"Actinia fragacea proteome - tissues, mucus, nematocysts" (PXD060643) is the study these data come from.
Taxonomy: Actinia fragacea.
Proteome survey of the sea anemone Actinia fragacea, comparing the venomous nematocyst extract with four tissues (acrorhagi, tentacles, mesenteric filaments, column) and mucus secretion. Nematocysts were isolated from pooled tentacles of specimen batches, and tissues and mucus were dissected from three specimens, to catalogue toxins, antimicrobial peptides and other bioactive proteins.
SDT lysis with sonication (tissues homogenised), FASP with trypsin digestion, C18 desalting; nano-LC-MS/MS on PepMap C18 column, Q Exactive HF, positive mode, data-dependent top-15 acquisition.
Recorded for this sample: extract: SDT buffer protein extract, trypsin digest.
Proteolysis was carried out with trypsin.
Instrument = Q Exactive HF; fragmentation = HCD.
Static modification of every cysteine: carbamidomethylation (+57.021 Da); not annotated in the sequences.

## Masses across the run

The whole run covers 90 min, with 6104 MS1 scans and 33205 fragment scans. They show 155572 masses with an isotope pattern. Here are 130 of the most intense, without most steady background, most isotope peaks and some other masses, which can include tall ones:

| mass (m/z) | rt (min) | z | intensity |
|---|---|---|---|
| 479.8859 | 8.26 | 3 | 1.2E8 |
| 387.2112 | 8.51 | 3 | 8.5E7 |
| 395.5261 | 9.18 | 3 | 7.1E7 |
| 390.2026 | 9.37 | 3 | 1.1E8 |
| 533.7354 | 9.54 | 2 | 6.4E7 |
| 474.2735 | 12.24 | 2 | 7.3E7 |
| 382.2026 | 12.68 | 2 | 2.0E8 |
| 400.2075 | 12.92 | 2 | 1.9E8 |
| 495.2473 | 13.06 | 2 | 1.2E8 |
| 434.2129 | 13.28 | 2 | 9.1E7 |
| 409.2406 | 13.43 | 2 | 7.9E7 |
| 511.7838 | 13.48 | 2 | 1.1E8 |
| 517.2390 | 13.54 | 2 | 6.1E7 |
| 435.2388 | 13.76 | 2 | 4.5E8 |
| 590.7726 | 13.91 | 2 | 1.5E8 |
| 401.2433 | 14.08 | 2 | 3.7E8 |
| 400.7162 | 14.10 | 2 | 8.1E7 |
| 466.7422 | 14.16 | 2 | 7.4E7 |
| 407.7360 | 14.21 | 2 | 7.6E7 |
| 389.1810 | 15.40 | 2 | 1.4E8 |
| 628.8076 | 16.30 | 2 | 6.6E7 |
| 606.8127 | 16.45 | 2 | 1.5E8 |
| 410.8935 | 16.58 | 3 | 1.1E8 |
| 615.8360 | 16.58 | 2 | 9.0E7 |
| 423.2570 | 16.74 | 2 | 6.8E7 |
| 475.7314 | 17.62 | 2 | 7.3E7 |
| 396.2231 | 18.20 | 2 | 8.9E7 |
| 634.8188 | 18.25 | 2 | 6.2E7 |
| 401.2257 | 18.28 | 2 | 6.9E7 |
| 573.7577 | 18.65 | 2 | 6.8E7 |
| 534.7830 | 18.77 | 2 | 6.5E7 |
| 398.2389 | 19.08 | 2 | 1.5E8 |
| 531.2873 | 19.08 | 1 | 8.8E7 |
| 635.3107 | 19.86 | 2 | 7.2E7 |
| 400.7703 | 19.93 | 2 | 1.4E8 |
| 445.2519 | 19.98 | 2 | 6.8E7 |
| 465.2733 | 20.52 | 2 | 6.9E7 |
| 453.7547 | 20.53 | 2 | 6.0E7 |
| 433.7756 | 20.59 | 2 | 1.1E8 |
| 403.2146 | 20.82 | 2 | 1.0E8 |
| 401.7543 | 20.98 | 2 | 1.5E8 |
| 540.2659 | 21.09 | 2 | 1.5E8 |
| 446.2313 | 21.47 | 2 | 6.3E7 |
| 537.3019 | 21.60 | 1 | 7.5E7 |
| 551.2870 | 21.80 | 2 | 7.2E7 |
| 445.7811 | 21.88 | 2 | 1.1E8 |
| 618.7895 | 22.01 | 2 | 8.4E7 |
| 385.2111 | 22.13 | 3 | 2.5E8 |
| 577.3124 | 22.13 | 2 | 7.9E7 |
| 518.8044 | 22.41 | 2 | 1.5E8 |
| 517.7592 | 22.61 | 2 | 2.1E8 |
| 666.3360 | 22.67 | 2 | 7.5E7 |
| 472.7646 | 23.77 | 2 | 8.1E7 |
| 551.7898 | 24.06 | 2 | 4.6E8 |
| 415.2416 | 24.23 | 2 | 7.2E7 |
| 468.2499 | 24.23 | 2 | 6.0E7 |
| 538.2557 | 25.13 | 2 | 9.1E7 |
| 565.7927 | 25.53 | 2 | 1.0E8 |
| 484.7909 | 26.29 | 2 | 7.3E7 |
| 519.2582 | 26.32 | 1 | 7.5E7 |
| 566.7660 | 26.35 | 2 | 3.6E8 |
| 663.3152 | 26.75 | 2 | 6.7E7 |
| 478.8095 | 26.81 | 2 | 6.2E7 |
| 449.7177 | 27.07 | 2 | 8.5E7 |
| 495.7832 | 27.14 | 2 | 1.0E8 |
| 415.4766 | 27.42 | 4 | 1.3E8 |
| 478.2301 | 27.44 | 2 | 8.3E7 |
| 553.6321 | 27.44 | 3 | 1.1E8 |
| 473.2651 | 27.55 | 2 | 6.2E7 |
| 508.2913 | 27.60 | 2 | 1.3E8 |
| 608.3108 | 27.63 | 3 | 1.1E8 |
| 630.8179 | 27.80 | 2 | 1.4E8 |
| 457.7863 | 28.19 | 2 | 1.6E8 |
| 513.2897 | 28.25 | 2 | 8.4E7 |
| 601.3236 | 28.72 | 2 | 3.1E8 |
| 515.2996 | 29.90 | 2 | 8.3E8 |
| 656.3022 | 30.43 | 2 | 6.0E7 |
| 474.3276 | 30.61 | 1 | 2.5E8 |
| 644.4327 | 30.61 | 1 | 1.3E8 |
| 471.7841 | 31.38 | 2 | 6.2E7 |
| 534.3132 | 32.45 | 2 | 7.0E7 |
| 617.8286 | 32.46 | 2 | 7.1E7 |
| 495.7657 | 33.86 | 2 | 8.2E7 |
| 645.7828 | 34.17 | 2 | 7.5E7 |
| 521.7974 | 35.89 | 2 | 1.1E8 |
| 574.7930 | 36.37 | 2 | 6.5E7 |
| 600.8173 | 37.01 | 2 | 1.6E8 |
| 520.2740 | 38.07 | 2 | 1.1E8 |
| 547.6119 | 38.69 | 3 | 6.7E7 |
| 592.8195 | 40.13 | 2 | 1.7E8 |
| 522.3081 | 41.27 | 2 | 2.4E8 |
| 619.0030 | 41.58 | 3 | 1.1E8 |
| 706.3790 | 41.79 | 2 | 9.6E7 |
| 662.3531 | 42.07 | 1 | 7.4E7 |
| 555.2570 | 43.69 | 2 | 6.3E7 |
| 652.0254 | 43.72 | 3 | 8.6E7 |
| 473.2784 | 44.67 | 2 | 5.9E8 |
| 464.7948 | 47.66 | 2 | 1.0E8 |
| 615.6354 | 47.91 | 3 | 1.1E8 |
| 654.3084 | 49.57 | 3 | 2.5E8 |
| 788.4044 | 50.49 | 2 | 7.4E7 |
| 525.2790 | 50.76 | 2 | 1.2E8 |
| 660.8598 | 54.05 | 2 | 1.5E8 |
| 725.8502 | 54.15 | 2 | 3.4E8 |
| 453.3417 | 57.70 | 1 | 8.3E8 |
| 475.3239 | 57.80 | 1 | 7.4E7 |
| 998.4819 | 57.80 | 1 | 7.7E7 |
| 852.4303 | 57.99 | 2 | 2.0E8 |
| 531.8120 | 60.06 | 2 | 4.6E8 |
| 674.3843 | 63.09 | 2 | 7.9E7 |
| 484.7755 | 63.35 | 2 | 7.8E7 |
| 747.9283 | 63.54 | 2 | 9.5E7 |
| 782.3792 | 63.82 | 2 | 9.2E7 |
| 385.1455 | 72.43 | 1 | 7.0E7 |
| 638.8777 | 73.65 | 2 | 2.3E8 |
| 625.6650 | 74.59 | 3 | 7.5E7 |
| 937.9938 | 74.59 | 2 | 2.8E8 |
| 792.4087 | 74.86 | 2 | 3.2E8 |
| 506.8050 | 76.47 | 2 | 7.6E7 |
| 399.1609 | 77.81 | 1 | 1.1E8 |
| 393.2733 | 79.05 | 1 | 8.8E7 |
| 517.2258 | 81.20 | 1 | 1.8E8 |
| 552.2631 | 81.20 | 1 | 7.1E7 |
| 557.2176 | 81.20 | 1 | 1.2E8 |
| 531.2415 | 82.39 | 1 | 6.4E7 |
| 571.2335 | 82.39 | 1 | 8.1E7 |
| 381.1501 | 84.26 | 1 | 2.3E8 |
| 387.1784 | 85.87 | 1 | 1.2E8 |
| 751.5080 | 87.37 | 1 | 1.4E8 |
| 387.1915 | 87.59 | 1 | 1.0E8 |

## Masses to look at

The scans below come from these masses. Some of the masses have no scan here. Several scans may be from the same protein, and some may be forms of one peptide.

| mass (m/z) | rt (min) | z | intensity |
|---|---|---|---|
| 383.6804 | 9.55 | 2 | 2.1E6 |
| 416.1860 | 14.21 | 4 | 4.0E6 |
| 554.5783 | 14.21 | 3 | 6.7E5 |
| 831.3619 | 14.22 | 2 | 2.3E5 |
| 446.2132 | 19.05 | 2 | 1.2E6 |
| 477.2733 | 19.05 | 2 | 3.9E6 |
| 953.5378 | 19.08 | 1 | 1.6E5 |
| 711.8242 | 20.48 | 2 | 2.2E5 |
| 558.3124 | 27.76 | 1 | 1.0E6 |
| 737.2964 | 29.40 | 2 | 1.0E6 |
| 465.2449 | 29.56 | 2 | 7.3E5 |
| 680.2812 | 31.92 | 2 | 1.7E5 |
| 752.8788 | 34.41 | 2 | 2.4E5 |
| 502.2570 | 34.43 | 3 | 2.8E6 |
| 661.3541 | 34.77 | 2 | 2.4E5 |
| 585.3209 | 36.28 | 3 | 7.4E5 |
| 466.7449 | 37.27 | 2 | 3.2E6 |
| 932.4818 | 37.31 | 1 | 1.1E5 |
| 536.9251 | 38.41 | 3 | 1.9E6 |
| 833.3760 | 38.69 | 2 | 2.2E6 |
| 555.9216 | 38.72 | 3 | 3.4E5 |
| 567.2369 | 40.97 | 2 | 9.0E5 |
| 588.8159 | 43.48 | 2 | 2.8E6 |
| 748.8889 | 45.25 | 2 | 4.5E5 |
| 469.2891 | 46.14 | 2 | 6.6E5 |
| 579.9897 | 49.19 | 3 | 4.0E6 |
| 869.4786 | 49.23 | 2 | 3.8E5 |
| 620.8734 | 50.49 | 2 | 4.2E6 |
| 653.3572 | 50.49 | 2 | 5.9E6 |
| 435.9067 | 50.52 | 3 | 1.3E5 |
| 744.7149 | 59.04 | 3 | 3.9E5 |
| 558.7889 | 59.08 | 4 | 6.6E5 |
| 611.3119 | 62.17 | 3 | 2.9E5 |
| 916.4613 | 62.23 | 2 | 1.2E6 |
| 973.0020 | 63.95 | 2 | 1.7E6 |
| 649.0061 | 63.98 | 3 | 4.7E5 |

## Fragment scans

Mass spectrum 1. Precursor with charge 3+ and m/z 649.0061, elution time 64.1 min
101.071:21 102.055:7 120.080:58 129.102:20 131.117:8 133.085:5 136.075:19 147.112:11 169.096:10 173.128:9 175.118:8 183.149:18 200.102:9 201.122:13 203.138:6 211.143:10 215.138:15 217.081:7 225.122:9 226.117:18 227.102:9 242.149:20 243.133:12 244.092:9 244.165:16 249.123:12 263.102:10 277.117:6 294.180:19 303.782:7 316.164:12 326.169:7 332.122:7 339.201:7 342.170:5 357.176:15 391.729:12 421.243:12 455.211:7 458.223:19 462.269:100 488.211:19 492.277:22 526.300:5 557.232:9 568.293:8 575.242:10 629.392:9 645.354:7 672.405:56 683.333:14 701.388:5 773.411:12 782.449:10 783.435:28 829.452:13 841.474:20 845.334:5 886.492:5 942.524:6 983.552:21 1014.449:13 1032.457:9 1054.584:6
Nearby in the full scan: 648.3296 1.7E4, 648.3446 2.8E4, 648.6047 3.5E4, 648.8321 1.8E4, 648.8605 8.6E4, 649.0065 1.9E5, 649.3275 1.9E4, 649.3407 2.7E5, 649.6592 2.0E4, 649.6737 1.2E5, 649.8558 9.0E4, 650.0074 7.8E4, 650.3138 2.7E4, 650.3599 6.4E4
Top hit: IQDTPQFDSIQPIPAFK 99%
Peak labels: y4 = 462.27, imm. F = 120.08, y6 = 672.41, y7-NH3 = 783.44, y9-NH3^2+ = 492.28, y9-NH3 = 983.55, imm. Q = 101.07, b2 = 242.15, y1-H2O = 129.10, b4 = 458.22, internal PQFD = 488.21, y2 = 294.18, internal PI-CO = 183.15, internal PQ = 226.12, b3 = 357.18, b6 = 683.33, b9-H2O = 1014.45, internal SI = 201.12, internal PAF = 316.16, y1 = 147.11, internal PA = 169.10, internal PI = 211.14, internal PQFDS = 575.24, internal FD = 263.10, internal QD = 244.09, internal SI-CO = 173.13, b9 = 1032.46, b2-NH3 = 225.12, internal IQP = 339.20, internal DT = 217.08, internal PIPAF = 526.30

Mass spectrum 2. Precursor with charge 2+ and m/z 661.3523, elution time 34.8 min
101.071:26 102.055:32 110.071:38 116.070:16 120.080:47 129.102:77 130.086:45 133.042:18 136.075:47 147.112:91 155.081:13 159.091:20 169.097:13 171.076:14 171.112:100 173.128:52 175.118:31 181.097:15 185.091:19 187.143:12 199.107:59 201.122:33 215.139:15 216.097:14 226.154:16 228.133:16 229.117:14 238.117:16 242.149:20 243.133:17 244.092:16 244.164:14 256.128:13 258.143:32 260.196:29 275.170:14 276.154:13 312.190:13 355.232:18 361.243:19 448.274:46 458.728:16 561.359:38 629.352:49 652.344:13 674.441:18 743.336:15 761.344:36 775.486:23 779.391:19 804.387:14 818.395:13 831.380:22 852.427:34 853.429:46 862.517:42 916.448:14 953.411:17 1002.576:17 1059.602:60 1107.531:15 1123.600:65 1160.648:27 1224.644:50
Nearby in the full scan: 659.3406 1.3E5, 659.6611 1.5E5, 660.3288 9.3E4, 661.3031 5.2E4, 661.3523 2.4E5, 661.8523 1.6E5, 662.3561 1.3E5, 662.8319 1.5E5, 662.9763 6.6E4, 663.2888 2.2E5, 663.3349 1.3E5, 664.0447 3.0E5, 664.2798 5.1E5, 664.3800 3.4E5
Top hit: PTGGM(ox)STIISTLK 99%
Peak labels: a2 = 171.11, y1 = 147.11, y1-H2O = 129.10, y11 = 1123.60, y11-CH4SO = 1059.60, b2 = 199.11, internal IS-CO = 173.13, y12 = 1224.64, p-CH4SO^2+ = 629.35, y4 = 448.27, y1-NH3 = 130.09, y8 = 862.52, y5 = 561.36, b8 = 761.34, internal IS = 201.12, y2 = 260.20, y12-CH4SO = 1160.65, y7 = 775.49, y3 = 361.24, y6 = 674.44, y10-CH4SO = 1002.58, a3 = 228.13, b3-H2O = 238.12, b2-H2O = 181.10, internal TI = 215.14, b8-H2O = 743.34, internal TGG = 216.10, b3 = 256.13, p-H2O^2+ = 652.34, internal TI-CO = 187.14

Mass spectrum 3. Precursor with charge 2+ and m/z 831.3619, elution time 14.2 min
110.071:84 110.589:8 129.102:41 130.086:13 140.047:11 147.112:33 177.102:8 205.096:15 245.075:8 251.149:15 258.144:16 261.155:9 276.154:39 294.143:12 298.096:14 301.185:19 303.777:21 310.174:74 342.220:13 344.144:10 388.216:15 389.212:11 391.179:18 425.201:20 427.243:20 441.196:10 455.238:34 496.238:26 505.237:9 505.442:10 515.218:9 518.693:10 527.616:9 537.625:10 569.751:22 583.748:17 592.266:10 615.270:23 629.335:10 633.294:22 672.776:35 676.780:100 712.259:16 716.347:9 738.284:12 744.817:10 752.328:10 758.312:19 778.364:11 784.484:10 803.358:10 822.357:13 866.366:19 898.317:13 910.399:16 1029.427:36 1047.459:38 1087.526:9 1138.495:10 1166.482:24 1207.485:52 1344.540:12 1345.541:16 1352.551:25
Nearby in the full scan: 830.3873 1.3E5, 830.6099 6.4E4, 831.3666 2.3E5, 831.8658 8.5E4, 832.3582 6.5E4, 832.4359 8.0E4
Top hit: GFIHCHNYHADYK 99%
Peak labels: b11^2+ = 676.78, imm. H = 110.07, y2 = 310.17, y9 = 1207.49, y1-H2O = 129.10, y8 = 1047.46, b8 = 1029.43, y10^2+ = 672.78, b4 = 455.24, y1 = 147.11, y4 = 496.24, b11 = 1352.55, b9 = 1166.48, b5 = 615.27, y5 = 633.29, y3 = 425.20, a4 = 427.24, b7 = 866.37, b12^2+ = 758.31, b9^2+ = 583.75, y7 = 910.40, y10 isotope = 1345.54, internal IH = 251.15, b2 = 205.10, internal HC = 298.10, p-H2O^2+ = 822.36, y1-NH3 = 130.09, y10 = 1344.54, b6 = 752.33, a9 = 1138.50, b8^2+ = 515.22, a2 = 177.10

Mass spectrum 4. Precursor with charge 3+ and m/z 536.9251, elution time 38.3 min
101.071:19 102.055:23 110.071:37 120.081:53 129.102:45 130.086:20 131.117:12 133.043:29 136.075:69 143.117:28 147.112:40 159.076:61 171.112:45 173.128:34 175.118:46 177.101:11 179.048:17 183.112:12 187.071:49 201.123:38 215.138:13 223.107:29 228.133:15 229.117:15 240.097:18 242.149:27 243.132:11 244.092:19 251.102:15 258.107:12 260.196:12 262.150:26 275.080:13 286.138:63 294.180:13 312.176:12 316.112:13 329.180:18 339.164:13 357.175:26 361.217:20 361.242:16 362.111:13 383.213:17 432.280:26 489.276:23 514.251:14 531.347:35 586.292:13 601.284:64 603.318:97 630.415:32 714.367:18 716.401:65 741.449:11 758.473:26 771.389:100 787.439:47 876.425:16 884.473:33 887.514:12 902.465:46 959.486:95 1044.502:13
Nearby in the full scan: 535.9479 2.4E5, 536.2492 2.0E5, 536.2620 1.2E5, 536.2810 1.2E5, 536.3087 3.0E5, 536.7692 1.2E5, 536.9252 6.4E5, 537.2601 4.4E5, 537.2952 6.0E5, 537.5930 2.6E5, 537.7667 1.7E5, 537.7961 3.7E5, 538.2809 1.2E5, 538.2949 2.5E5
Top hit: ISYSNCLGISMAHR 99%
Peak labels: y7 = 771.39, imm. Y = 136.08, y5 = 601.28, y1 = 175.12, b2 = 201.12, imm. H = 110.07, a2 = 173.13, y8 = 884.47, imm. C(cam) = 133.04, y6 = 714.37, y3 = 383.21, y4 = 514.25, y9 = 1044.50, internal SNC = 362.11, b2-H2O = 183.11, y2 = 312.18

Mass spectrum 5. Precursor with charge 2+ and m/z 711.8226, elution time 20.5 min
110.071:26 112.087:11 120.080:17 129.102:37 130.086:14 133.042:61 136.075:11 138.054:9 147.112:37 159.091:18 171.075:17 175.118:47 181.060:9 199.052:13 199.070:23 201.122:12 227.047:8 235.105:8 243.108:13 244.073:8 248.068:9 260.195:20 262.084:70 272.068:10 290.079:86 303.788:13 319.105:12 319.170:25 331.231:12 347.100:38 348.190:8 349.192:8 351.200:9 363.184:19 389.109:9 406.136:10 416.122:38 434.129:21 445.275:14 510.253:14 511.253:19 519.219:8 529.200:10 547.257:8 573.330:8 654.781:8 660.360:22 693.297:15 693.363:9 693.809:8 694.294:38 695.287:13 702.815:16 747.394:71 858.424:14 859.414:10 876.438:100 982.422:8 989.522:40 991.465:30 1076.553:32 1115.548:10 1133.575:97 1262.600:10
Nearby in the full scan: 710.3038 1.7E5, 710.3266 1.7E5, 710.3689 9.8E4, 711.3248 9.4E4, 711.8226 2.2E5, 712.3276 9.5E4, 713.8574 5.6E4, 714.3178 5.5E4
Top hit: CEGSIESSQNALK 90%
Peak labels: y8 = 876.44, y11 = 1133.58, b2 = 290.08, y7 = 747.39, a2 = 262.08, a1 = 133.04, y9 = 989.52, b4-H2O = 416.12, b3 = 347.10, y1-H2O = 129.10, y1 = 147.11, y10 = 1076.55, y6 = 660.36, b4 = 434.13, y2 = 260.20, p-H2O^2+ = 702.82, y4 = 445.28, y8-H2O = 858.42, y1-NH3 = 130.09, internal QN = 243.11, a3 = 319.11, y3 = 331.23, internal SI = 201.12, b2-H2O = 272.07, y11-H2O = 1115.55, b5-H2O = 529.20, a4 = 406.14, y12 = 1262.60, y8-NH3 = 859.41, y5 = 573.33

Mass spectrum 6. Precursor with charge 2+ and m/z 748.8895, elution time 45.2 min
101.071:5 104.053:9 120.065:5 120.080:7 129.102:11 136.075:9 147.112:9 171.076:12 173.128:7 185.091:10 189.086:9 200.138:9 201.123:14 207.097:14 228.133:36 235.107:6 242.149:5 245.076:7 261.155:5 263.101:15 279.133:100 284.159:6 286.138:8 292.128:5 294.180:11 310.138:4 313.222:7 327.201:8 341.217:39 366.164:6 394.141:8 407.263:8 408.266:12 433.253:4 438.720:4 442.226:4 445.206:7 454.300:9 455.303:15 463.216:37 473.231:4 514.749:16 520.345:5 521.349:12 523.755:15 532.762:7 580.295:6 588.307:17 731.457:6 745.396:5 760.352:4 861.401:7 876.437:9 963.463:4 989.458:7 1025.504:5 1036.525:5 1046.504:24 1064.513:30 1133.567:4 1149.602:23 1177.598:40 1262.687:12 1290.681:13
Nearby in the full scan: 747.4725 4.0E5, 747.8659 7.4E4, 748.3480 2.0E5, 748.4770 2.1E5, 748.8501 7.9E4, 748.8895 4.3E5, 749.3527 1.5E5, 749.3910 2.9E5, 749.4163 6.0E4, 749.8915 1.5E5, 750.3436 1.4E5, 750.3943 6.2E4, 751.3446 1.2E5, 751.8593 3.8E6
Top hit: YIRPTGGMSTIIST 99%
Peak labels: b11 = 1177.60, b10 = 1064.51, b10-H2O = 1046.50, a11 = 1149.60, b10-H2O^2+ = 523.76, y2 = 207.10, b12 = 1290.68, a12 = 1262.69, imm. Y = 136.08, y2-H2O = 189.09, imm. M = 104.05, b8 = 876.44, b10^2+ = 532.76, b11-H2O^2+ = 580.30, b7 = 745.40, y1 = 120.07, a10 = 1036.53, b8^2+ = 438.72, b3 = 433.25, b9 = 963.46, b9-H2O^2+ = 473.23

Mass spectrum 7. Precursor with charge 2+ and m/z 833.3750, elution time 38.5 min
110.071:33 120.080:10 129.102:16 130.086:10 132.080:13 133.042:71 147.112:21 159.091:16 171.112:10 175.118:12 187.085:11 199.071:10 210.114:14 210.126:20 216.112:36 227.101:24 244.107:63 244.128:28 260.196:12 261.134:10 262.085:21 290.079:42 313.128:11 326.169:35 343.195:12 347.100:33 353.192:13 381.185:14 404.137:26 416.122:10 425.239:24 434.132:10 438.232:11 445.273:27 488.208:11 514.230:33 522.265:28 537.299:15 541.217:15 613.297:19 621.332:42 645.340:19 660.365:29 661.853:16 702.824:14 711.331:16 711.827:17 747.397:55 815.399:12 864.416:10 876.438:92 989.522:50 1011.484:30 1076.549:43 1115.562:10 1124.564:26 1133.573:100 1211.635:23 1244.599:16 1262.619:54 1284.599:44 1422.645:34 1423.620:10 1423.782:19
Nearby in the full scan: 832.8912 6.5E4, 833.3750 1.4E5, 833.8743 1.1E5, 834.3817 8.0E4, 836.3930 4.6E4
Relative to scan 5, this peptide measures about 243.10 Da heavier. The peaks in common include scan 5's y4, y6, y7, y8, y9, y10, y11 and y12.
Top hit: GWCEGSIESSQNALK 99%
Peak labels: y11 = 1133.57, y8 = 876.44, imm. C(cam) = 133.04, b2 = 244.11, y7 = 747.40, y12 = 1262.62, y9 = 989.52, y10 = 1076.55, internal CE = 290.08, a2 = 216.11, y13 = 1422.65, internal CEG = 347.10, y6 = 660.37, y4 = 445.27, b3 = 404.14, internal CE-CO = 262.09, y1 = 147.11, y13^2+ = 711.83, y1-H2O = 129.10, y12-H2O = 1244.60, imm. W = 159.09, y13-H2O^2+ = 702.82, y2 = 260.20, y11-H2O = 1115.56, y1-NH3 = 130.09, internal CEGS = 434.13

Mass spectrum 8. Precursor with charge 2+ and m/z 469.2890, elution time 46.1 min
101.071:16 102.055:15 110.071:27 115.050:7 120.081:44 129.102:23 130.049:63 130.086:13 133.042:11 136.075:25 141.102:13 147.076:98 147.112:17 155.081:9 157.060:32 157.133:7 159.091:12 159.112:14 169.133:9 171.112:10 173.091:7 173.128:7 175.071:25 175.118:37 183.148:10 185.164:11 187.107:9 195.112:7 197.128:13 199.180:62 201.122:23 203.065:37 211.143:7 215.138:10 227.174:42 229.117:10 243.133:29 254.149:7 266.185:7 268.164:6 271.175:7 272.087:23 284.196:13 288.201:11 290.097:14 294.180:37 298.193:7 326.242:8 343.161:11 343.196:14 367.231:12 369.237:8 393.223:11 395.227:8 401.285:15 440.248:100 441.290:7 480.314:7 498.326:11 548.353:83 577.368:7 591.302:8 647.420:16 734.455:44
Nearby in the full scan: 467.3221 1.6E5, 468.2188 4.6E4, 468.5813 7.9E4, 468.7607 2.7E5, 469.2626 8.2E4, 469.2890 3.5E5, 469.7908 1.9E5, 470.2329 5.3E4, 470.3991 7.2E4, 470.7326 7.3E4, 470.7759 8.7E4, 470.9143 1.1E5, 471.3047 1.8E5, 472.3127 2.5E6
Top hit: IIVATPPVQ 98%
Peak labels: y4 = 440.25, y1 = 147.08, y1-NH3 = 130.05, a2 = 199.18, b2 = 227.17, internal PPV = 294.18, imm. Q = 101.07, y3 = 343.20, internal IVA = 284.20, b5 = 498.33, y2-NH3 = 229.12, internal TPPV = 395.23, b3 = 326.24, b5-H2O = 480.31, b6-H2O = 577.37

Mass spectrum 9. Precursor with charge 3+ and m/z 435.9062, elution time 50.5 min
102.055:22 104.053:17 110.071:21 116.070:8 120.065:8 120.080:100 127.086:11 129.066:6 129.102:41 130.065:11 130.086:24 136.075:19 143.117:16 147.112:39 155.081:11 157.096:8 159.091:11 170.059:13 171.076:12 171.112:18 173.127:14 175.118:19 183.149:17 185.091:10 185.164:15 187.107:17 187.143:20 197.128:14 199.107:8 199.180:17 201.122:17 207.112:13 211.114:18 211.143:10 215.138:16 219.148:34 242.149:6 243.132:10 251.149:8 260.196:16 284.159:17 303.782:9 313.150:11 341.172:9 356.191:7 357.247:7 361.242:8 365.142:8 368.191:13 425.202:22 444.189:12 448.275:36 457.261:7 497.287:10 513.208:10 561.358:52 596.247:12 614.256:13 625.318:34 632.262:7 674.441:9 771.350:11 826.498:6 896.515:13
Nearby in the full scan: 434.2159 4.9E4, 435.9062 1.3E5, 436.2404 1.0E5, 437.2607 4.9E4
Against scan 2, the neutral mass is about 15.99 Da lighter. Shared peaks include scan 2's b2, y1, y2, y3, y4, y5 and y6.
Top hit: PTGGMSTIISTLK 99%
Peak labels: y5 = 561.36, y1-H2O = 129.10, y1 = 147.11, y4 = 448.28, y1-NH3 = 130.09, a2 = 171.11, imm. M = 104.05, y2 = 260.20, b7-H2O = 614.26, b5 = 444.19, b4 = 313.15, b6-H2O = 513.21, y9^2+ = 497.29, y6 = 674.44, b2 = 199.11, y3 = 361.24, b7 = 632.26

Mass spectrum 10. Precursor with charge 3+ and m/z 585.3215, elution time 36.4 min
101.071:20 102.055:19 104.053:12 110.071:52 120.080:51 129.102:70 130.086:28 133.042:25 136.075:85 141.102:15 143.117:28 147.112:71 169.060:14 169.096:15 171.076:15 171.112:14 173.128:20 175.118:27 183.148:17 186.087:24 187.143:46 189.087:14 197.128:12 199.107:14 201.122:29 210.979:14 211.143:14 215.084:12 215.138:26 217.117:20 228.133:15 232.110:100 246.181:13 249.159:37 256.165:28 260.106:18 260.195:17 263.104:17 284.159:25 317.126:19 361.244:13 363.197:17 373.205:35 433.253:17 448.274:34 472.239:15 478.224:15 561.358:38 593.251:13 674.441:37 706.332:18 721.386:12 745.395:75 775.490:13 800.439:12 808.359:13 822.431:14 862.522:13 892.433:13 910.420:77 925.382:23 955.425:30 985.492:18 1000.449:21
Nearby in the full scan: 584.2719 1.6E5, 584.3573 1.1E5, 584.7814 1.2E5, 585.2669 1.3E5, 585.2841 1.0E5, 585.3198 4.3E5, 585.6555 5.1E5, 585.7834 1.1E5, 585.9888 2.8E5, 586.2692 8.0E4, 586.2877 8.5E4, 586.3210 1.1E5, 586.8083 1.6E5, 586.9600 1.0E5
Relative to scan 2, the neutral mass is about 432.25 Da heavier. The peaks in common include that scan's y1, y2, y3, y4, y5, y6, y7 and y8.
Top hit: YIRPTGGM(ox)STIISTLK 99%
Peak labels: imm. Y = 136.08, b7 = 745.40, y1 = 147.11, y1-H2O = 129.10, y5 = 561.36, a2 = 249.16, y6 = 674.44, b7^2+ = 373.21, y4 = 448.27, y1-NH3 = 130.09, y2 = 260.20, b3 = 433.25, y7 = 775.49, y8 = 862.52, b8 = 892.43, y3 = 361.24, imm. M = 104.05

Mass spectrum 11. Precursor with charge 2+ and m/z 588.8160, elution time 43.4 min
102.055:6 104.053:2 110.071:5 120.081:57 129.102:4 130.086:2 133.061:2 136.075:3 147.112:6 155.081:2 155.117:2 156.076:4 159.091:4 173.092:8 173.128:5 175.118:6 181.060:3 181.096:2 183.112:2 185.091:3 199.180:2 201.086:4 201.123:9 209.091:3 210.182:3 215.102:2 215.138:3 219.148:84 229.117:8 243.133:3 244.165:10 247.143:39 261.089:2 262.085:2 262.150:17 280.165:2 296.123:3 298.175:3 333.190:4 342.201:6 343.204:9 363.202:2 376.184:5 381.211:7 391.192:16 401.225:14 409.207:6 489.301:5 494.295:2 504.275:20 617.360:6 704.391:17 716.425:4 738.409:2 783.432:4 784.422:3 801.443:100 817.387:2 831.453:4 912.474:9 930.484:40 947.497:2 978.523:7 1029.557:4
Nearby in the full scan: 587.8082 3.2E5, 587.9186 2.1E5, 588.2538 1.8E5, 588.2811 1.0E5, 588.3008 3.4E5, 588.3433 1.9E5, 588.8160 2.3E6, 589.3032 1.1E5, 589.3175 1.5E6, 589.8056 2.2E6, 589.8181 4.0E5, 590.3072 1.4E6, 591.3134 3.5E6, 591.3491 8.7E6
Top hit: FVEPSLIESR 99%
Peak labels: y7 = 801.44, a2 = 219.15, imm. F = 120.08, y8 = 930.48, b2 = 247.14, y4 = 504.28, y6 = 704.39, y2 = 262.15, y3 = 391.19, y7^2+ = 401.23, y8-H2O = 912.47, internal SL = 201.12, internal VE = 229.12, imm. E = 102.06, y5 = 617.36, y1 = 175.12, internal SL-CO = 173.13, b3 = 376.18, y7-H2O = 783.43, y9 = 1029.56, internal PS = 185.09, internal IE = 243.13, y7-NH3 = 784.42, internal IE-CO = 215.14, internal PSL = 298.18, internal PSL-H2O = 280.17, internal SL-H2O = 183.11

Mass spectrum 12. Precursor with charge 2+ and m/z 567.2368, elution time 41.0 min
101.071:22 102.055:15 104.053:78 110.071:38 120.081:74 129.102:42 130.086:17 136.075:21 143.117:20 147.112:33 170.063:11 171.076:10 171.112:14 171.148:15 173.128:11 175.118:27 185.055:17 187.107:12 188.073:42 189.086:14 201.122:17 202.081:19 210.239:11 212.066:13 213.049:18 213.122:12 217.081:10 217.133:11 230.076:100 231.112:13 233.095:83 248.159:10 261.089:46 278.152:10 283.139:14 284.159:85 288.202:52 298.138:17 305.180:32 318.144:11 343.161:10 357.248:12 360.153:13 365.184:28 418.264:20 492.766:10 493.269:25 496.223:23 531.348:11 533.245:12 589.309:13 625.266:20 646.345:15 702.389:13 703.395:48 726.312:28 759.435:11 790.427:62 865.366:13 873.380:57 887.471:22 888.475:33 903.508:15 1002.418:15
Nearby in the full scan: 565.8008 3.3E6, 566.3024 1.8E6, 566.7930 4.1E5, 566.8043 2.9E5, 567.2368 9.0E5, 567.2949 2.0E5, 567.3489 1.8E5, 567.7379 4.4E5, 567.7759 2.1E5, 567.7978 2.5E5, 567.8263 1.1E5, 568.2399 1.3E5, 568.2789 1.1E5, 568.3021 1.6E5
Top hit: MEFTEMSMK 99%
Peak labels: a2 = 233.10, imm. M = 104.05, imm. F = 120.08, y7 = 873.38, b2 = 261.09, y1-H2O = 129.10, y1 = 147.11, y6 = 726.31, y3 = 365.18, y4 = 496.22, y5 = 625.27, y1-NH3 = 130.09, imm. E = 102.06, y8 = 1002.42, y2 = 278.15

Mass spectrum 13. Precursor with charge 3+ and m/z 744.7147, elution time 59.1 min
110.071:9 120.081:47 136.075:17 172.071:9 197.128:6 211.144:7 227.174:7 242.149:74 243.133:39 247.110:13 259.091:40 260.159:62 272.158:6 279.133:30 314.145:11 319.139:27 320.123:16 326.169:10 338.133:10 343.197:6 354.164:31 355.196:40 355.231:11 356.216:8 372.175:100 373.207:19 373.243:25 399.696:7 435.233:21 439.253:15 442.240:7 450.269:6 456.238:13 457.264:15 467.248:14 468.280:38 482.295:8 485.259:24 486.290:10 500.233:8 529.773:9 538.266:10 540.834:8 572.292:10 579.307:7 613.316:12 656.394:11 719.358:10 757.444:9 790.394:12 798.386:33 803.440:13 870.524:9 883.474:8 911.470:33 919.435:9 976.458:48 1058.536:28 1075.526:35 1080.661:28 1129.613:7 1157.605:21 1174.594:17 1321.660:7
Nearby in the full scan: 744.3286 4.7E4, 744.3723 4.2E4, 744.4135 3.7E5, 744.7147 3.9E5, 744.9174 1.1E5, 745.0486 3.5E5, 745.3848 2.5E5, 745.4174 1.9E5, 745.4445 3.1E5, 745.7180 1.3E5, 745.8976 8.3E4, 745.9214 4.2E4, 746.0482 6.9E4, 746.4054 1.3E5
Top hit: RPFPGENIFVVGEAFHPYR 99%
Peak labels: y8 = 976.46, imm. F = 120.08, y9 = 1075.53, b8 = 911.47, b7 = 798.39, b9 = 1058.54, y3 = 435.23, b10 = 1157.61, imm. Y = 136.08, y10 = 1174.59, b8^2+ = 456.24, y6 = 790.39, y4 = 572.29, y5 = 719.36, y9^2+ = 538.27, b9^2+ = 529.77, imm. H = 110.07, y7 = 919.44, a8 = 883.47, b7^2+ = 399.70, b10^2+ = 579.31, y11 = 1321.66, a10 = 1129.61

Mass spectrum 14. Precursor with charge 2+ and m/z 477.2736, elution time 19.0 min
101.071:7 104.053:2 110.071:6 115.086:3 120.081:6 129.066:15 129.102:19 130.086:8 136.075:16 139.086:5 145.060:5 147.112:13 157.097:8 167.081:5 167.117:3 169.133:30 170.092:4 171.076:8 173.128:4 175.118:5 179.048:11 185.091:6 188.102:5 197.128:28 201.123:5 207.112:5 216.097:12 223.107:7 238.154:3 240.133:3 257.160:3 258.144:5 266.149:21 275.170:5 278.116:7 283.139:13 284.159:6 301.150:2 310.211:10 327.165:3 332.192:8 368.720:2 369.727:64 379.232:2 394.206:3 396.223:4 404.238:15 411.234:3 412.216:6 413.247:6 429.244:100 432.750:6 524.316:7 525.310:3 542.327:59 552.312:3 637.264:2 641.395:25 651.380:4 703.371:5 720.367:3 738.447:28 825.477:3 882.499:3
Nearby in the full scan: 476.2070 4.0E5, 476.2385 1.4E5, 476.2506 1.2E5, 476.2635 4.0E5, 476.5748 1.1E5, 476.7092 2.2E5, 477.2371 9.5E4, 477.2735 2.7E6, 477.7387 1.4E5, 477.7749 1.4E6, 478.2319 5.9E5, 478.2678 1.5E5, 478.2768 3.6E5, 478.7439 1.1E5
Top hit: AGSPVLPGQK 99%
Peak labels: y4 = 429.24, y7^2+ = 369.73, y5 = 542.33, internal PV-CO = 169.13, internal PV = 197.13, y7 = 738.45, y6 = 641.40, internal SPV-H2O = 266.15, y1-H2O = 129.10, b2 = 129.07, y8-H2O^2+ = 404.24, y1 = 147.11, internal PGQ = 283.14, b3 = 216.10, internal PVL = 310.21, y3 = 332.19, internal SP-CO = 157.10, y1-NH3 = 130.09, a2 = 101.07, b5 = 412.22, internal SPV = 284.16, y9-H2O^2+ = 432.75, y8^2+ = 413.25, internal SP = 185.09, y2 = 275.17, y2-NH3 = 258.14, internal SP-H2O = 167.08, internal GS = 145.06, a3 = 188.10, internal LPGQ = 396.22, y2-H2O = 257.16, y9 = 882.50, b5-H2O = 394.21, y4-H2O = 411.23, y8 = 825.48

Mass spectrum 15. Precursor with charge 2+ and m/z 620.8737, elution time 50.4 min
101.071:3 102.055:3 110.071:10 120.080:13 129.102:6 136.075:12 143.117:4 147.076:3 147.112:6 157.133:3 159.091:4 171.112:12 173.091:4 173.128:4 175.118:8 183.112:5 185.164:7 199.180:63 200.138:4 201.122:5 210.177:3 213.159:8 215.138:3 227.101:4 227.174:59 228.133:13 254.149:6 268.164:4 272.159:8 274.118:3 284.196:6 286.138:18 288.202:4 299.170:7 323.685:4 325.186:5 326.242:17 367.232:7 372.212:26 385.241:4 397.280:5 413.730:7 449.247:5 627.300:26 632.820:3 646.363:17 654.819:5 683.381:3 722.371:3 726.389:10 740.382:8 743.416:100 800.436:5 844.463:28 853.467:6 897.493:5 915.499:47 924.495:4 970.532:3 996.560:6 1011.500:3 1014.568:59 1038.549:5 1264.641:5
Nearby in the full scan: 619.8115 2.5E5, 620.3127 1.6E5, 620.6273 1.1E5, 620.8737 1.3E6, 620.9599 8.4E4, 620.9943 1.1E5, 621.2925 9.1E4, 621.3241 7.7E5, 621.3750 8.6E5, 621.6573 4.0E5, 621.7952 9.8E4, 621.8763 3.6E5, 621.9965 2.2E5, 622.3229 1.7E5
Compared with scan 8, this peptide measures about 303.17 Da heavier. The peaks in common include scan 8's b2 and b3. Moved by the same mass: scan 8's y3 to 646.36 (y5 here), y4 to 743.42 (y6 here).
Top hit: IIVATPPVQFR 99%
Peak labels: y6 = 743.42, a2 = 199.18, y9 = 1014.57, b2 = 227.17, y8 = 915.50, y7 = 844.46, y6^2+ = 372.21, y5 = 646.36, b3 = 326.24, internal VQ = 228.13, imm. F = 120.08, internal VA = 171.11, y6-NH3 = 726.39, y1 = 175.12, internal IV = 213.16, internal VAT = 272.16, internal IV-CO = 185.16, y7-H2O^2+ = 413.73, y9-H2O = 996.56, internal VAT-H2O = 254.15, internal IVA = 284.20, b4 = 397.28, internal PVQ = 325.19, y8-H2O^2+ = 449.25, y8-H2O = 897.49, internal IVAT = 385.24, y5^2+ = 323.69, internal AT = 173.09, internal VQ-CO = 200.14, internal VA-CO = 143.12, imm. Q = 101.07

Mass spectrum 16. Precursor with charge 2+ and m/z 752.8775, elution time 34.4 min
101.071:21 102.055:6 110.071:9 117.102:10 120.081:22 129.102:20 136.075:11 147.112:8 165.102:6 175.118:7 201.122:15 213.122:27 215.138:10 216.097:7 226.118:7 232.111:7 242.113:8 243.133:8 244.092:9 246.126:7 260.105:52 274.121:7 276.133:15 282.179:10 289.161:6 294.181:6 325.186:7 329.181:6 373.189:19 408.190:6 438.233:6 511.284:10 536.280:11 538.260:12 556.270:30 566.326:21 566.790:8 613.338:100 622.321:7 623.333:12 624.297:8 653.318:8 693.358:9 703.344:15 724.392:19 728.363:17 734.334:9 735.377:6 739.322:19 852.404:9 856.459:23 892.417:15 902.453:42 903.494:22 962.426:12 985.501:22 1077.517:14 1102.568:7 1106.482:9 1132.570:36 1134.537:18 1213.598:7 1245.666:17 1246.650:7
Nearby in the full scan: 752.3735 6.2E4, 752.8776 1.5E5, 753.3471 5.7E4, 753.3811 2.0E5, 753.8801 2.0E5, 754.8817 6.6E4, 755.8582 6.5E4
Top hit: VCIFEKDPNLGGR 99%
Peak labels: y6 = 613.34, b2 = 260.11, y10 = 1132.57, y8 = 856.46, imm. F = 120.08, y9 = 985.50, b3 = 373.19, y7 = 728.36, b7 = 892.42, y12^2+ = 703.34, y11^2+ = 623.33, y10^2+ = 566.79, internal CI = 274.12, y1 = 175.12, internal PNL = 325.19, internal CI-CO = 246.13, a2 = 232.11, y3 = 289.16, imm. E = 102.06

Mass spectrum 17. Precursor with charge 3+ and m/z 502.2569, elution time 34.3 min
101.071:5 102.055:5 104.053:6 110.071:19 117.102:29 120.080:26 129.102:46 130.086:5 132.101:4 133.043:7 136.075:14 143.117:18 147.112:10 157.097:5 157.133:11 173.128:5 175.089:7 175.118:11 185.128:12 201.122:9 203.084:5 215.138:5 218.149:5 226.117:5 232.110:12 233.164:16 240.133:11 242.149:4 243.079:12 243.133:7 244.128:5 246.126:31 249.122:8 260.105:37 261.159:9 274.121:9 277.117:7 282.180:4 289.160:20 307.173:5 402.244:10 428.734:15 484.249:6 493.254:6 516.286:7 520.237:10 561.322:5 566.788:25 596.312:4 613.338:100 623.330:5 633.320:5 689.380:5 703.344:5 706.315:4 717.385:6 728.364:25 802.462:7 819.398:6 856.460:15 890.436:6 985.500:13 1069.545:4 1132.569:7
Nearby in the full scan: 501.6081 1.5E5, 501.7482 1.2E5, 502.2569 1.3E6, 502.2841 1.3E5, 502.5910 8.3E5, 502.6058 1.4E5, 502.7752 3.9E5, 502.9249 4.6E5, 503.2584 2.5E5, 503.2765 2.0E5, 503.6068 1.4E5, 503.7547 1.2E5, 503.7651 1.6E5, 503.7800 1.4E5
Same neutral mass as scan 16, at another charge and at about the same time. Recurring here: scan 16's y6, y7, y8, y9, y10, y10^2+, y11^2+ and y12^2+.
Top hit: VCIFEKDPNLGGR 99%
Peak labels: y6 = 613.34, b2 = 260.11, internal CI-CO = 246.13, imm. F = 120.08, y7 = 728.36, y10^2+ = 566.79, y3 = 289.16, internal IF-CO = 233.16, y8 = 856.46, y8^2+ = 428.73, y9 = 985.50, a2 = 232.11, y1 = 175.12, internal FEKD = 520.24, y4 = 402.24, internal CI = 274.12, internal IF = 261.16, internal FE-CO = 249.12, internal FE = 277.12, y5 = 516.29, imm. C(cam) = 133.04, y10 = 1132.57, y9^2+ = 493.25, y9-H2O^2+ = 484.25, y11^2+ = 623.33, imm. E = 102.06, y6^2+ = 307.17, internal KD = 244.13, y12^2+ = 703.34, y6-NH3 = 596.31

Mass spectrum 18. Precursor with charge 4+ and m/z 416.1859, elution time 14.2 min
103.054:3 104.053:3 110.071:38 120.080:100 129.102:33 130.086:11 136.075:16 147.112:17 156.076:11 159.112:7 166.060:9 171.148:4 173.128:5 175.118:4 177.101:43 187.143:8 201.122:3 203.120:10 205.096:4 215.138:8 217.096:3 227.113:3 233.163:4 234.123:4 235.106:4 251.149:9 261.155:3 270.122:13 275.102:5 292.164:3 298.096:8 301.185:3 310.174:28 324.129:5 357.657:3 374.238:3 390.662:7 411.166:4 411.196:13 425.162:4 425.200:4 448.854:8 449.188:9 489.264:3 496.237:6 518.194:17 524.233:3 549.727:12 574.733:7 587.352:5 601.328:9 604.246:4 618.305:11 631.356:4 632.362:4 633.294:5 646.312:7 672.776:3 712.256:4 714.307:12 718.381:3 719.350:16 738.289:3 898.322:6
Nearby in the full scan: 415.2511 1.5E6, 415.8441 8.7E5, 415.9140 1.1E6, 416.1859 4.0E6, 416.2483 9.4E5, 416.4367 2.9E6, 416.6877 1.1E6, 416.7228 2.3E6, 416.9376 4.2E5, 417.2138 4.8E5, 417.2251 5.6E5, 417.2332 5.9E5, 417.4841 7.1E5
Same neutral mass as scan 3, at another charge and at about the same time. Recurring here: that scan's b2, y1, y2, y3, y4, y5 and y10^2+.
Top hit: GFIHCHNYHADYK 99%
Peak labels: imm. F = 120.08, a2 = 177.10, imm. H = 110.07, y1-H2O = 129.10, y2 = 310.17, y1 = 147.11, imm. Y = 136.08, y1-NH3 = 130.09, internal IH = 251.15, y10^3+ isotope = 449.19, internal HC = 298.10, y10^3+ = 448.85, y4 = 496.24, internal HAD = 324.13, y5 = 633.29, y3 = 425.20, b2 = 205.10, y9^2+ = 604.25, y8^2+ = 524.23, y10^2+ = 672.78, y2-H2O = 292.16

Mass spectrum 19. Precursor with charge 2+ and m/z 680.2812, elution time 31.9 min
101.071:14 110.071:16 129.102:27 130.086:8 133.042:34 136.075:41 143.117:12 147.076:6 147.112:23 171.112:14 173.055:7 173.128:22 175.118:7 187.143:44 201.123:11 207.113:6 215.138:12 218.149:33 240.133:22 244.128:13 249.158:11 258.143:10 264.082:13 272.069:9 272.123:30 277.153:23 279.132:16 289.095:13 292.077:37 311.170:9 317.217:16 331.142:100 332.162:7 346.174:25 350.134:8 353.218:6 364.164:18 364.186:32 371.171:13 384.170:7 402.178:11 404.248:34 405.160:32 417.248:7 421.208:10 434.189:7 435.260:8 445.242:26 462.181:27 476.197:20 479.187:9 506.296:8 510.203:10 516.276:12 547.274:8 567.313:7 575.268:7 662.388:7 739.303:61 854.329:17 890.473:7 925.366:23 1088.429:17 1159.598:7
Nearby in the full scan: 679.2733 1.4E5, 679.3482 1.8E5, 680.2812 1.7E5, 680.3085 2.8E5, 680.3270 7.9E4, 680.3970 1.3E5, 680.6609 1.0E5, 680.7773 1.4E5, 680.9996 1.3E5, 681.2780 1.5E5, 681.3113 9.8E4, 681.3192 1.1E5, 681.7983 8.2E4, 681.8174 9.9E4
Top hit: DGVYADPYDGCK 99%
Peak labels: y6 = 739.30, imm. Y = 136.08, imm. C(cam) = 133.04, b3 = 272.12, y1-H2O = 129.10, y1 = 147.11, y8 = 925.37, y3 = 364.16, y7 = 854.33, y9 = 1088.43, a3 = 244.13, y4 = 479.19, y1-NH3 = 130.09, internal YAD = 350.13, b2 = 173.06

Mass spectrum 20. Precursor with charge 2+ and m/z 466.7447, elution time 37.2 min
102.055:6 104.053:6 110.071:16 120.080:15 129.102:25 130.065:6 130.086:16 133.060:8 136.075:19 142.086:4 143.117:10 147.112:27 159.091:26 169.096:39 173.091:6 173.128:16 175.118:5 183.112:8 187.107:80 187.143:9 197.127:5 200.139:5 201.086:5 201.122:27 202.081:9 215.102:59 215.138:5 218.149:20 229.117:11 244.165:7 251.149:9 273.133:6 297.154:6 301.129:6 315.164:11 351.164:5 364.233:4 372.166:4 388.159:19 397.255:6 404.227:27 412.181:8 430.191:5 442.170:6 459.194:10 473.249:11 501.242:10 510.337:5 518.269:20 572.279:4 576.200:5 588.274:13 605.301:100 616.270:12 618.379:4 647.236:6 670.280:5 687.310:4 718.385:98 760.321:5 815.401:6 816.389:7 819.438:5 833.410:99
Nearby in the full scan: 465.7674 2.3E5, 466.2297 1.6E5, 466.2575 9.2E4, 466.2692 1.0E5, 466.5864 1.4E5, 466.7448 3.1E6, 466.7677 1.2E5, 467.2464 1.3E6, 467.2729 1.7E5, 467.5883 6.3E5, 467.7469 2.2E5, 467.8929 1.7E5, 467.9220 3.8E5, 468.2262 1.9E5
Top hit: VDISNWAK 99%
Peak labels: y5 = 605.30, y7 = 833.41, y6 = 718.39, a2 = 187.11, b2 = 215.10, y1 = 147.11, y3 = 404.23, y2-NH3 = 201.12, imm. W = 159.09, y1-H2O = 129.10, y4 = 518.27, y2 = 218.15, internal SNW = 388.16, y1-NH3 = 130.09, y5-NH3 = 588.27, internal DI = 229.12, internal ISN = 315.16, internal SNWA = 459.19, y4-NH3 = 501.24, internal SN = 202.08, y7-NH3 = 816.39, y7-H2O = 815.40, internal NW-CO = 273.13, internal ISN-H2O = 297.15, internal NW = 301.13, internal DISN = 430.19, y2-H2O = 200.14, internal NWA = 372.17

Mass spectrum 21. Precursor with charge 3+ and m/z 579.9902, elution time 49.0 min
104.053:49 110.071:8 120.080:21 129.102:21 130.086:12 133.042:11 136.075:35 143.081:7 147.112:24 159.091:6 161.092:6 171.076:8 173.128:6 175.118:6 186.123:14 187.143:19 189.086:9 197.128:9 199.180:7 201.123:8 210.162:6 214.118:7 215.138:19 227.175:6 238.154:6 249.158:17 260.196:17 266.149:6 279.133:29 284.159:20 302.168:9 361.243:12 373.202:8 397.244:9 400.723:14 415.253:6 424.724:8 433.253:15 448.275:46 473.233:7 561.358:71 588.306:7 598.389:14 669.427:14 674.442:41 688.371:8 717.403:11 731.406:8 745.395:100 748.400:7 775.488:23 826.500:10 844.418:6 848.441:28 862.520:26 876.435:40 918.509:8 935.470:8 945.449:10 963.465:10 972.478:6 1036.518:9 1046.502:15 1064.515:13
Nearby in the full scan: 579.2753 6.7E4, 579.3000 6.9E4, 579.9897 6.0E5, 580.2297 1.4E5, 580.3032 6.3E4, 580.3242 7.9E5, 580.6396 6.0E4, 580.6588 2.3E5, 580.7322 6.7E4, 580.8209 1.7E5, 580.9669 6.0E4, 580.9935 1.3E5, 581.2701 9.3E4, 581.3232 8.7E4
Relative to scan 10, the neutral mass is about 15.99 Da lighter. The peaks in common include scan 10's y1, y2, y3, y4, y5, y6, y7 and y8. Shifted by that mass: scan 10's b8 to 876.44.
Top hit: YIRPTGGMSTIISTLK 99%
Peak labels: b7 = 745.40, y5 = 561.36, imm. M = 104.05, y4 = 448.28, y6 = 674.44, b8 = 876.44, imm. Y = 136.08, a8 = 848.44, y8 = 862.52, y1 = 147.11, y7 = 775.49, y1-H2O = 129.10, internal STI-H2O = 284.16, internal TI = 215.14, internal TI-CO = 187.14, y2 = 260.20, a2 = 249.16, b10-H2O = 1046.50, b3 = 433.25, b10 = 1064.52, y3 = 361.24, y1-NH3 = 130.09, a7 = 717.40, b9-H2O = 945.45, b9 = 963.47, internal STI = 302.17, internal ST = 189.09, internal TI-H2O = 197.13, a10 = 1036.52, a9 = 935.47, y14^2+ = 731.41, internal ST-H2O = 171.08, internal IS = 201.12, b6 = 688.37, b7^2+ = 373.20, internal II-CO = 199.18, b9-H2O^2+ = 473.23, internal ST-CO = 161.09, internal IS-CO = 173.13, internal II = 227.18, internal STII = 415.25

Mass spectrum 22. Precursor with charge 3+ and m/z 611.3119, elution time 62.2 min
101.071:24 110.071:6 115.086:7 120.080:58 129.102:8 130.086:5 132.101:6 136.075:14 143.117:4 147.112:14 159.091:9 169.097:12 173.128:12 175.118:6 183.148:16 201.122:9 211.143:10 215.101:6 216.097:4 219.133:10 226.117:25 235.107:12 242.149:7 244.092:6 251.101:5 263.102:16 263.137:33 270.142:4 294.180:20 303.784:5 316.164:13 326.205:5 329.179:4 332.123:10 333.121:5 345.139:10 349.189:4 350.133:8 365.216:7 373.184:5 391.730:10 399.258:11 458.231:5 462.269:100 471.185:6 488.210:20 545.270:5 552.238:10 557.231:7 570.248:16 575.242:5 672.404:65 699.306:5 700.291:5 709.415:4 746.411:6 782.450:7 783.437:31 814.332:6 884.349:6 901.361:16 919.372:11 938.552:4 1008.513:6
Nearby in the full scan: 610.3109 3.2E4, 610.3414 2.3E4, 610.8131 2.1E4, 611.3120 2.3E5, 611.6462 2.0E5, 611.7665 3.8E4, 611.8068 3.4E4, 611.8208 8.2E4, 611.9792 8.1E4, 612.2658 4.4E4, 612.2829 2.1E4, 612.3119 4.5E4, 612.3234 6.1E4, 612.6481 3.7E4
Relative to scan 1, this peptide measures about 113.08 Da lighter. Shared peaks include that scan's y1, y2, y4 and y6. Shifted by that mass: that scan's b3 to 244.09 (b2 here), b4 to 345.14 (b3 here), b6 to 570.25 (b5 here), b9 to 919.37 (b8 here).
Top hit: QDTPQFDSIQPIPAFK 99%
Peak labels: y4 = 462.27, y6 = 672.40, imm. F = 120.08, y7-NH3 = 783.44, internal PQ = 226.12, a1 = 101.07, y2 = 294.18, internal PQFD = 488.21, b8-H2O = 901.36, b5 = 570.25, internal PI-CO = 183.15, internal FD = 263.10, y1 = 147.11, internal PAF = 316.16, internal SI-CO = 173.13, internal PA = 169.10, internal FD-CO = 235.11, b8 = 919.37, internal FDS-H2O = 332.12, internal PI = 211.14, b5-H2O = 552.24, b3 = 345.14, internal SI = 201.12, y1-H2O = 129.10, internal FDS = 350.13, y3 = 365.22, internal IQ = 242.15, b2 = 244.09, b7-H2O = 814.33, internal PQF = 373.18, y1-NH3 = 130.09, b6-H2O = 699.31, internal PQFDS = 575.24, b6-NH3 = 700.29, a2 = 216.10, internal SIQ = 329.18

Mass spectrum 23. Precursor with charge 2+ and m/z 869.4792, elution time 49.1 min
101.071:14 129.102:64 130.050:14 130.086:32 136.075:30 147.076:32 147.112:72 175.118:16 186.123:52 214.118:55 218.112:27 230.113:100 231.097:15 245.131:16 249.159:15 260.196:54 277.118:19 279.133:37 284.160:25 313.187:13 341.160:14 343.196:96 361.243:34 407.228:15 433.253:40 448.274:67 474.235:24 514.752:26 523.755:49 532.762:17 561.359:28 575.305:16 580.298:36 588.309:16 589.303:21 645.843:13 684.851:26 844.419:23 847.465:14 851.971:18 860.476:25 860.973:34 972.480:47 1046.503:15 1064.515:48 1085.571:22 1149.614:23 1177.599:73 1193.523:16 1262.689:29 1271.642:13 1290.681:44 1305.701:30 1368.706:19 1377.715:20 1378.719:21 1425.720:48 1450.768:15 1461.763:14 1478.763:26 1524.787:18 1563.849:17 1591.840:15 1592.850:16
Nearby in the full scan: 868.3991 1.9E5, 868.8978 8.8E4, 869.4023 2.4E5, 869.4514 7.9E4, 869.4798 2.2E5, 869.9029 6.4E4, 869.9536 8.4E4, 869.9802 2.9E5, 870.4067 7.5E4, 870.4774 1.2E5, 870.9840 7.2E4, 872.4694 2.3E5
The same neutral mass as scan 21, in a different charge state and at about the same time. Shared peaks include scan 21's b3, b10, y1, y2, y3, y4 and y5.
Top hit: YIRPTGGMSTIISTLK 90%
Peak labels: b11 = 1177.60, y1 = 147.11, y4 = 448.27, y1-H2O = 129.10, y2 = 260.20, b10-H2O^2+ = 523.76, b10 = 1064.52, b12 = 1290.68, b3 = 433.25, b11-H2O^2+ = 580.30, y3 = 361.24, p-H2O^2+ isotope = 860.97, y1-NH3 = 130.09, imm. Y = 136.08, y13 = 1305.70, a12 = 1262.69, y5 = 561.36, b14 = 1478.76, p-H2O^2+ = 860.48, b11^2+ = 589.30, b13 isotope = 1378.72, b13 = 1377.72, b10^2+ = 532.76, a15 = 1563.85, b15 isotope = 1592.85, b10-H2O = 1046.50, a14 = 1450.77, b15 = 1591.84, a2 = 249.16, b12^2+ = 645.84

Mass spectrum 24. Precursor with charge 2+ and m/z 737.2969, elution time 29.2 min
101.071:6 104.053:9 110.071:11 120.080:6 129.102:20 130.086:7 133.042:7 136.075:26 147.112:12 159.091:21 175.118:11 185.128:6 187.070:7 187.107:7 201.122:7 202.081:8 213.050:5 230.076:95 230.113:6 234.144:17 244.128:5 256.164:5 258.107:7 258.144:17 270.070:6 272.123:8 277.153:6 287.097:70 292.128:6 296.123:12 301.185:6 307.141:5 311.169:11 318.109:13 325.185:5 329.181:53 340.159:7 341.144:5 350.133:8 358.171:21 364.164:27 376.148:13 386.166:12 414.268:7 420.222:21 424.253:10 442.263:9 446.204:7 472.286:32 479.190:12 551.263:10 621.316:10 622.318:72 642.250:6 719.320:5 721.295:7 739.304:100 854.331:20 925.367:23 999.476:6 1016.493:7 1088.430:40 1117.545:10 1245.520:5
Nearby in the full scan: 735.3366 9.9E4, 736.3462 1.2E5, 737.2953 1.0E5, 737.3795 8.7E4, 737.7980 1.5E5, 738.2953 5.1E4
Compared with scan 19, this peptide measures about 114.03 Da heavier. Shared peaks include scan 19's y1, y3, y4, y6, y7, y8 and y9.
Top hit: NDGVYADPYDGCK 99%
Peak labels: y6 = 739.30, b2 = 230.08, b3 = 287.10, y9 = 1088.43, y3 = 364.16, imm. Y = 136.08, y8 = 925.37, a4 = 358.17, y7 = 854.33, y1-H2O = 129.10, internal DPY = 376.15, b4 = 386.17, y1 = 147.11, y4 = 479.19, a2 = 202.08, internal DGV = 272.12, internal YAD = 350.13, y6-H2O = 721.30, internal AD = 187.07, imm. C(cam) = 133.04, y1-NH3 = 130.09, y5 = 642.25, b3-NH3 = 270.07, y2 = 307.14, b2-NH3 = 213.05

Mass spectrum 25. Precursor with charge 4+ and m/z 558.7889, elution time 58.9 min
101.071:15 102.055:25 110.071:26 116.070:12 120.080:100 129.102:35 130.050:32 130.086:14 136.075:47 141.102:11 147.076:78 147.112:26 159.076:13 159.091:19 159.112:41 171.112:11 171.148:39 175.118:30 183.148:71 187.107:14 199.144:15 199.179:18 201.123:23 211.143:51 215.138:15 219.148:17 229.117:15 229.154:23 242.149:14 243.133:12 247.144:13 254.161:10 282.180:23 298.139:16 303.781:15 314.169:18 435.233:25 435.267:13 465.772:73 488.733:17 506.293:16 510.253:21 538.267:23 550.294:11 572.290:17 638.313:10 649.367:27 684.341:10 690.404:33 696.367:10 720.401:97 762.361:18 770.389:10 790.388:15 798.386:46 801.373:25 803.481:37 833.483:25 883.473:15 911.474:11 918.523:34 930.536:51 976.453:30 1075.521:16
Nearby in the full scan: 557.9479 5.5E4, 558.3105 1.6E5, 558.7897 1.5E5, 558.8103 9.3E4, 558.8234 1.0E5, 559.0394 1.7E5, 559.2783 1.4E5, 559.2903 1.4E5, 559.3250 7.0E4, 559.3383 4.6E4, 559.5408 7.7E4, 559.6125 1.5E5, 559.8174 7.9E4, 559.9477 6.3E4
Same neutral mass as scan 13, at another charge and at about the same time. Recurring here: that scan's b7, b8, y3, y4, y6, y8, y9 and y9^2+.
Top hit: RPFPGENIFVVGEAFHPYR 99%
Peak labels: imm. F = 120.08, imm. Y = 136.08, b7 = 798.39, y1 = 175.12, y8 = 976.45, imm. H = 110.07, y3 = 435.23, imm. E = 102.06, y9^2+ = 538.27, y8^2+ = 488.73, y4 = 572.29, y9 = 1075.52, y6 = 790.39, a8 = 883.47, b8 = 911.47, a7 = 770.39, b6 = 684.34, b2 = 254.16

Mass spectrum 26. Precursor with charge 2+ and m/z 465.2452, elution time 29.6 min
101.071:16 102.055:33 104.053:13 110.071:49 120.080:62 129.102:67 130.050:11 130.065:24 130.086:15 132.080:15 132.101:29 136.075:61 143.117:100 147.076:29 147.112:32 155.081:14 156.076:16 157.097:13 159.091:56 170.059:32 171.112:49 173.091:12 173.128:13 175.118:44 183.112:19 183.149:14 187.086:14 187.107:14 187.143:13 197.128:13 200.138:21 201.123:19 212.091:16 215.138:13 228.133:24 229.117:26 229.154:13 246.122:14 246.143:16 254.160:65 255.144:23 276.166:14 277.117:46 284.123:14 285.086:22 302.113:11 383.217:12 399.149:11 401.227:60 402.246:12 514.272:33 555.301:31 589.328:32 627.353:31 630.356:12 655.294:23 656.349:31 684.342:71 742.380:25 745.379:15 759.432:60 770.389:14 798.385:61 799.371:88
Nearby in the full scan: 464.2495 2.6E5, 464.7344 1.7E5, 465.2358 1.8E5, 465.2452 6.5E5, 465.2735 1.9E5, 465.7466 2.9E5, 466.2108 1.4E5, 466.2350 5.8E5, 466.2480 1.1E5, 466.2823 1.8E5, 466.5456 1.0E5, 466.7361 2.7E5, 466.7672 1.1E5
Relative to scan 25, the neutral mass is about 1302.65 Da lighter. The peaks in common include that scan's b2, b6 and b7.
Top hit: RPFPGENI 98%
Peak labels: b6 = 684.34, b2 = 254.16, imm. F = 120.08, b7 = 798.39, b3 = 401.23, imm. E = 102.06, a6 = 656.35, b5 = 555.30, y1 = 132.10, y2-NH3 = 229.12, y2-H2O = 228.13, y2 = 246.14, a7 = 770.39, internal PGE = 284.12, b3-H2O = 383.22

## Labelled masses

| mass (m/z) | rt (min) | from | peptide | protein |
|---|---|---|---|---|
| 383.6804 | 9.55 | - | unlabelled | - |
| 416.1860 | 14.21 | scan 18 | GFIHCHNYHADYK | Amine oxidase (A0A6P8HWT9) |
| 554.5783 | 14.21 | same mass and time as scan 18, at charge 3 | GFIHCHNYHADYK | Amine oxidase (A0A6P8HWT9) |
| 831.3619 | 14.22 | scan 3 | GFIHCHNYHADYK | Amine oxidase (A0A6P8HWT9) |
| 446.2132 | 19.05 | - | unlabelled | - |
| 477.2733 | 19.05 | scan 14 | AGSPVLPGQK | Amine oxidase (A0A6P8HWT9) |
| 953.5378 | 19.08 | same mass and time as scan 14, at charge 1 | AGSPVLPGQK | Amine oxidase (A0A6P8HWT9) |
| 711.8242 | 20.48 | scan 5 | CEGSIESSQNALK | Amine oxidase (A0A6P8HWT9) |
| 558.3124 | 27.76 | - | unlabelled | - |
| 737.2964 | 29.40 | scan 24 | NDGVYADPYDGCK | Amine oxidase (A0A6P8HWT9) |
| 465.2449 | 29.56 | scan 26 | RPFPGENI | Amine oxidase (A0A6P8HWT9) |
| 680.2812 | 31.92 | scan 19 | DGVYADPYDGCK | Amine oxidase (A0A6P8HWT9) |
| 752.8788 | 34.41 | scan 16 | VCIFEKDPNLGGR | Amine oxidase (A0A6P8HWT9) |
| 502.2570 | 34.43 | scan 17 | VCIFEKDPNLGGR | Amine oxidase (A0A6P8HWT9) |
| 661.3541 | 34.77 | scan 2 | PTGGM(ox)STIISTLK | Amine oxidase (A0A6P8HWT9) |
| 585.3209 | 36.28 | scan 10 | YIRPTGGM(ox)STIISTLK | Amine oxidase (A0A6P8HWT9) |
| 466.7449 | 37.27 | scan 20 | VDISNWAK | Amine oxidase (A0A6P8HWT9) |
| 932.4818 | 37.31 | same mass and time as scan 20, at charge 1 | VDISNWAK | Amine oxidase (A0A6P8HWT9) |
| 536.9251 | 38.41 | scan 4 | ISYSNCLGISMAHR | Amine oxidase (A0A6P8HWT9) |
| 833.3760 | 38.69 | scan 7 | GWCEGSIESSQNALK | Amine oxidase (A0A6P8HWT9) |
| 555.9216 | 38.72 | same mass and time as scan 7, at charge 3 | GWCEGSIESSQNALK | Amine oxidase (A0A6P8HWT9) |
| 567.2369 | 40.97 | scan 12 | MEFTEMSMK | Amine oxidase (A0A6P8HWT9) |
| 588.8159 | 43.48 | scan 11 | FVEPSLIESR | Amine oxidase (A0A6P8HWT9) |
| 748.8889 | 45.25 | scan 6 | YIRPTGGMSTIIST | Amine oxidase (A0A6P8HWT9) |
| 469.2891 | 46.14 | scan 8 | IIVATPPVQ | Amine oxidase (A0A6P8HWT9) |
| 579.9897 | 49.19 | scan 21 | YIRPTGGMSTIISTLK | Amine oxidase (A0A6P8HWT9) |
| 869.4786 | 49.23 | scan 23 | YIRPTGGMSTIISTLK | Amine oxidase (A0A6P8HWT9) |
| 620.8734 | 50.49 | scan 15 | IIVATPPVQFR | Amine oxidase (A0A6P8HWT9) |
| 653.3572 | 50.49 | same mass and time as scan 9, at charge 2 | PTGGMSTIISTLK | Amine oxidase (A0A6P8HWT9) |
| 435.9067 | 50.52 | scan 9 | PTGGMSTIISTLK | Amine oxidase (A0A6P8HWT9) |
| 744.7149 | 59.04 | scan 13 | RPFPGENIFVVGEAFHPYR | Amine oxidase (A0A6P8HWT9) |
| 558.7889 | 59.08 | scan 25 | RPFPGENIFVVGEAFHPYR | Amine oxidase (A0A6P8HWT9) |
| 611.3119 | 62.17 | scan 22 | QDTPQFDSIQPIPAFK | Amine oxidase (A0A6P8HWT9) |
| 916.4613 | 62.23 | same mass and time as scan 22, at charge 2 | QDTPQFDSIQPIPAFK | Amine oxidase (A0A6P8HWT9) |
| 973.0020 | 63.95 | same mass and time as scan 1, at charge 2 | IQDTPQFDSIQPIPAFK | Amine oxidase (A0A6P8HWT9) |
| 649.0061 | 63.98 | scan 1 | IQDTPQFDSIQPIPAFK | Amine oxidase (A0A6P8HWT9) |

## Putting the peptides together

- Scans 1, 2, 3, 4, 5, 6, 7, 8, 9, 10, 11, 12, 13, 14, 15, 16, 17, 18, 19, 20, 21, 22, 23, 24, 25 and 26: 20 peptides of Amine oxidase (LOC116296883, A0A6P8HWT9, Actinia tenebrosa). These scans cover residues 34-59, 116-128, 172-181, 267-275, 280-295, 335-345, 355-371, 387-396, 398-411 and 488-529 of its 564 residues.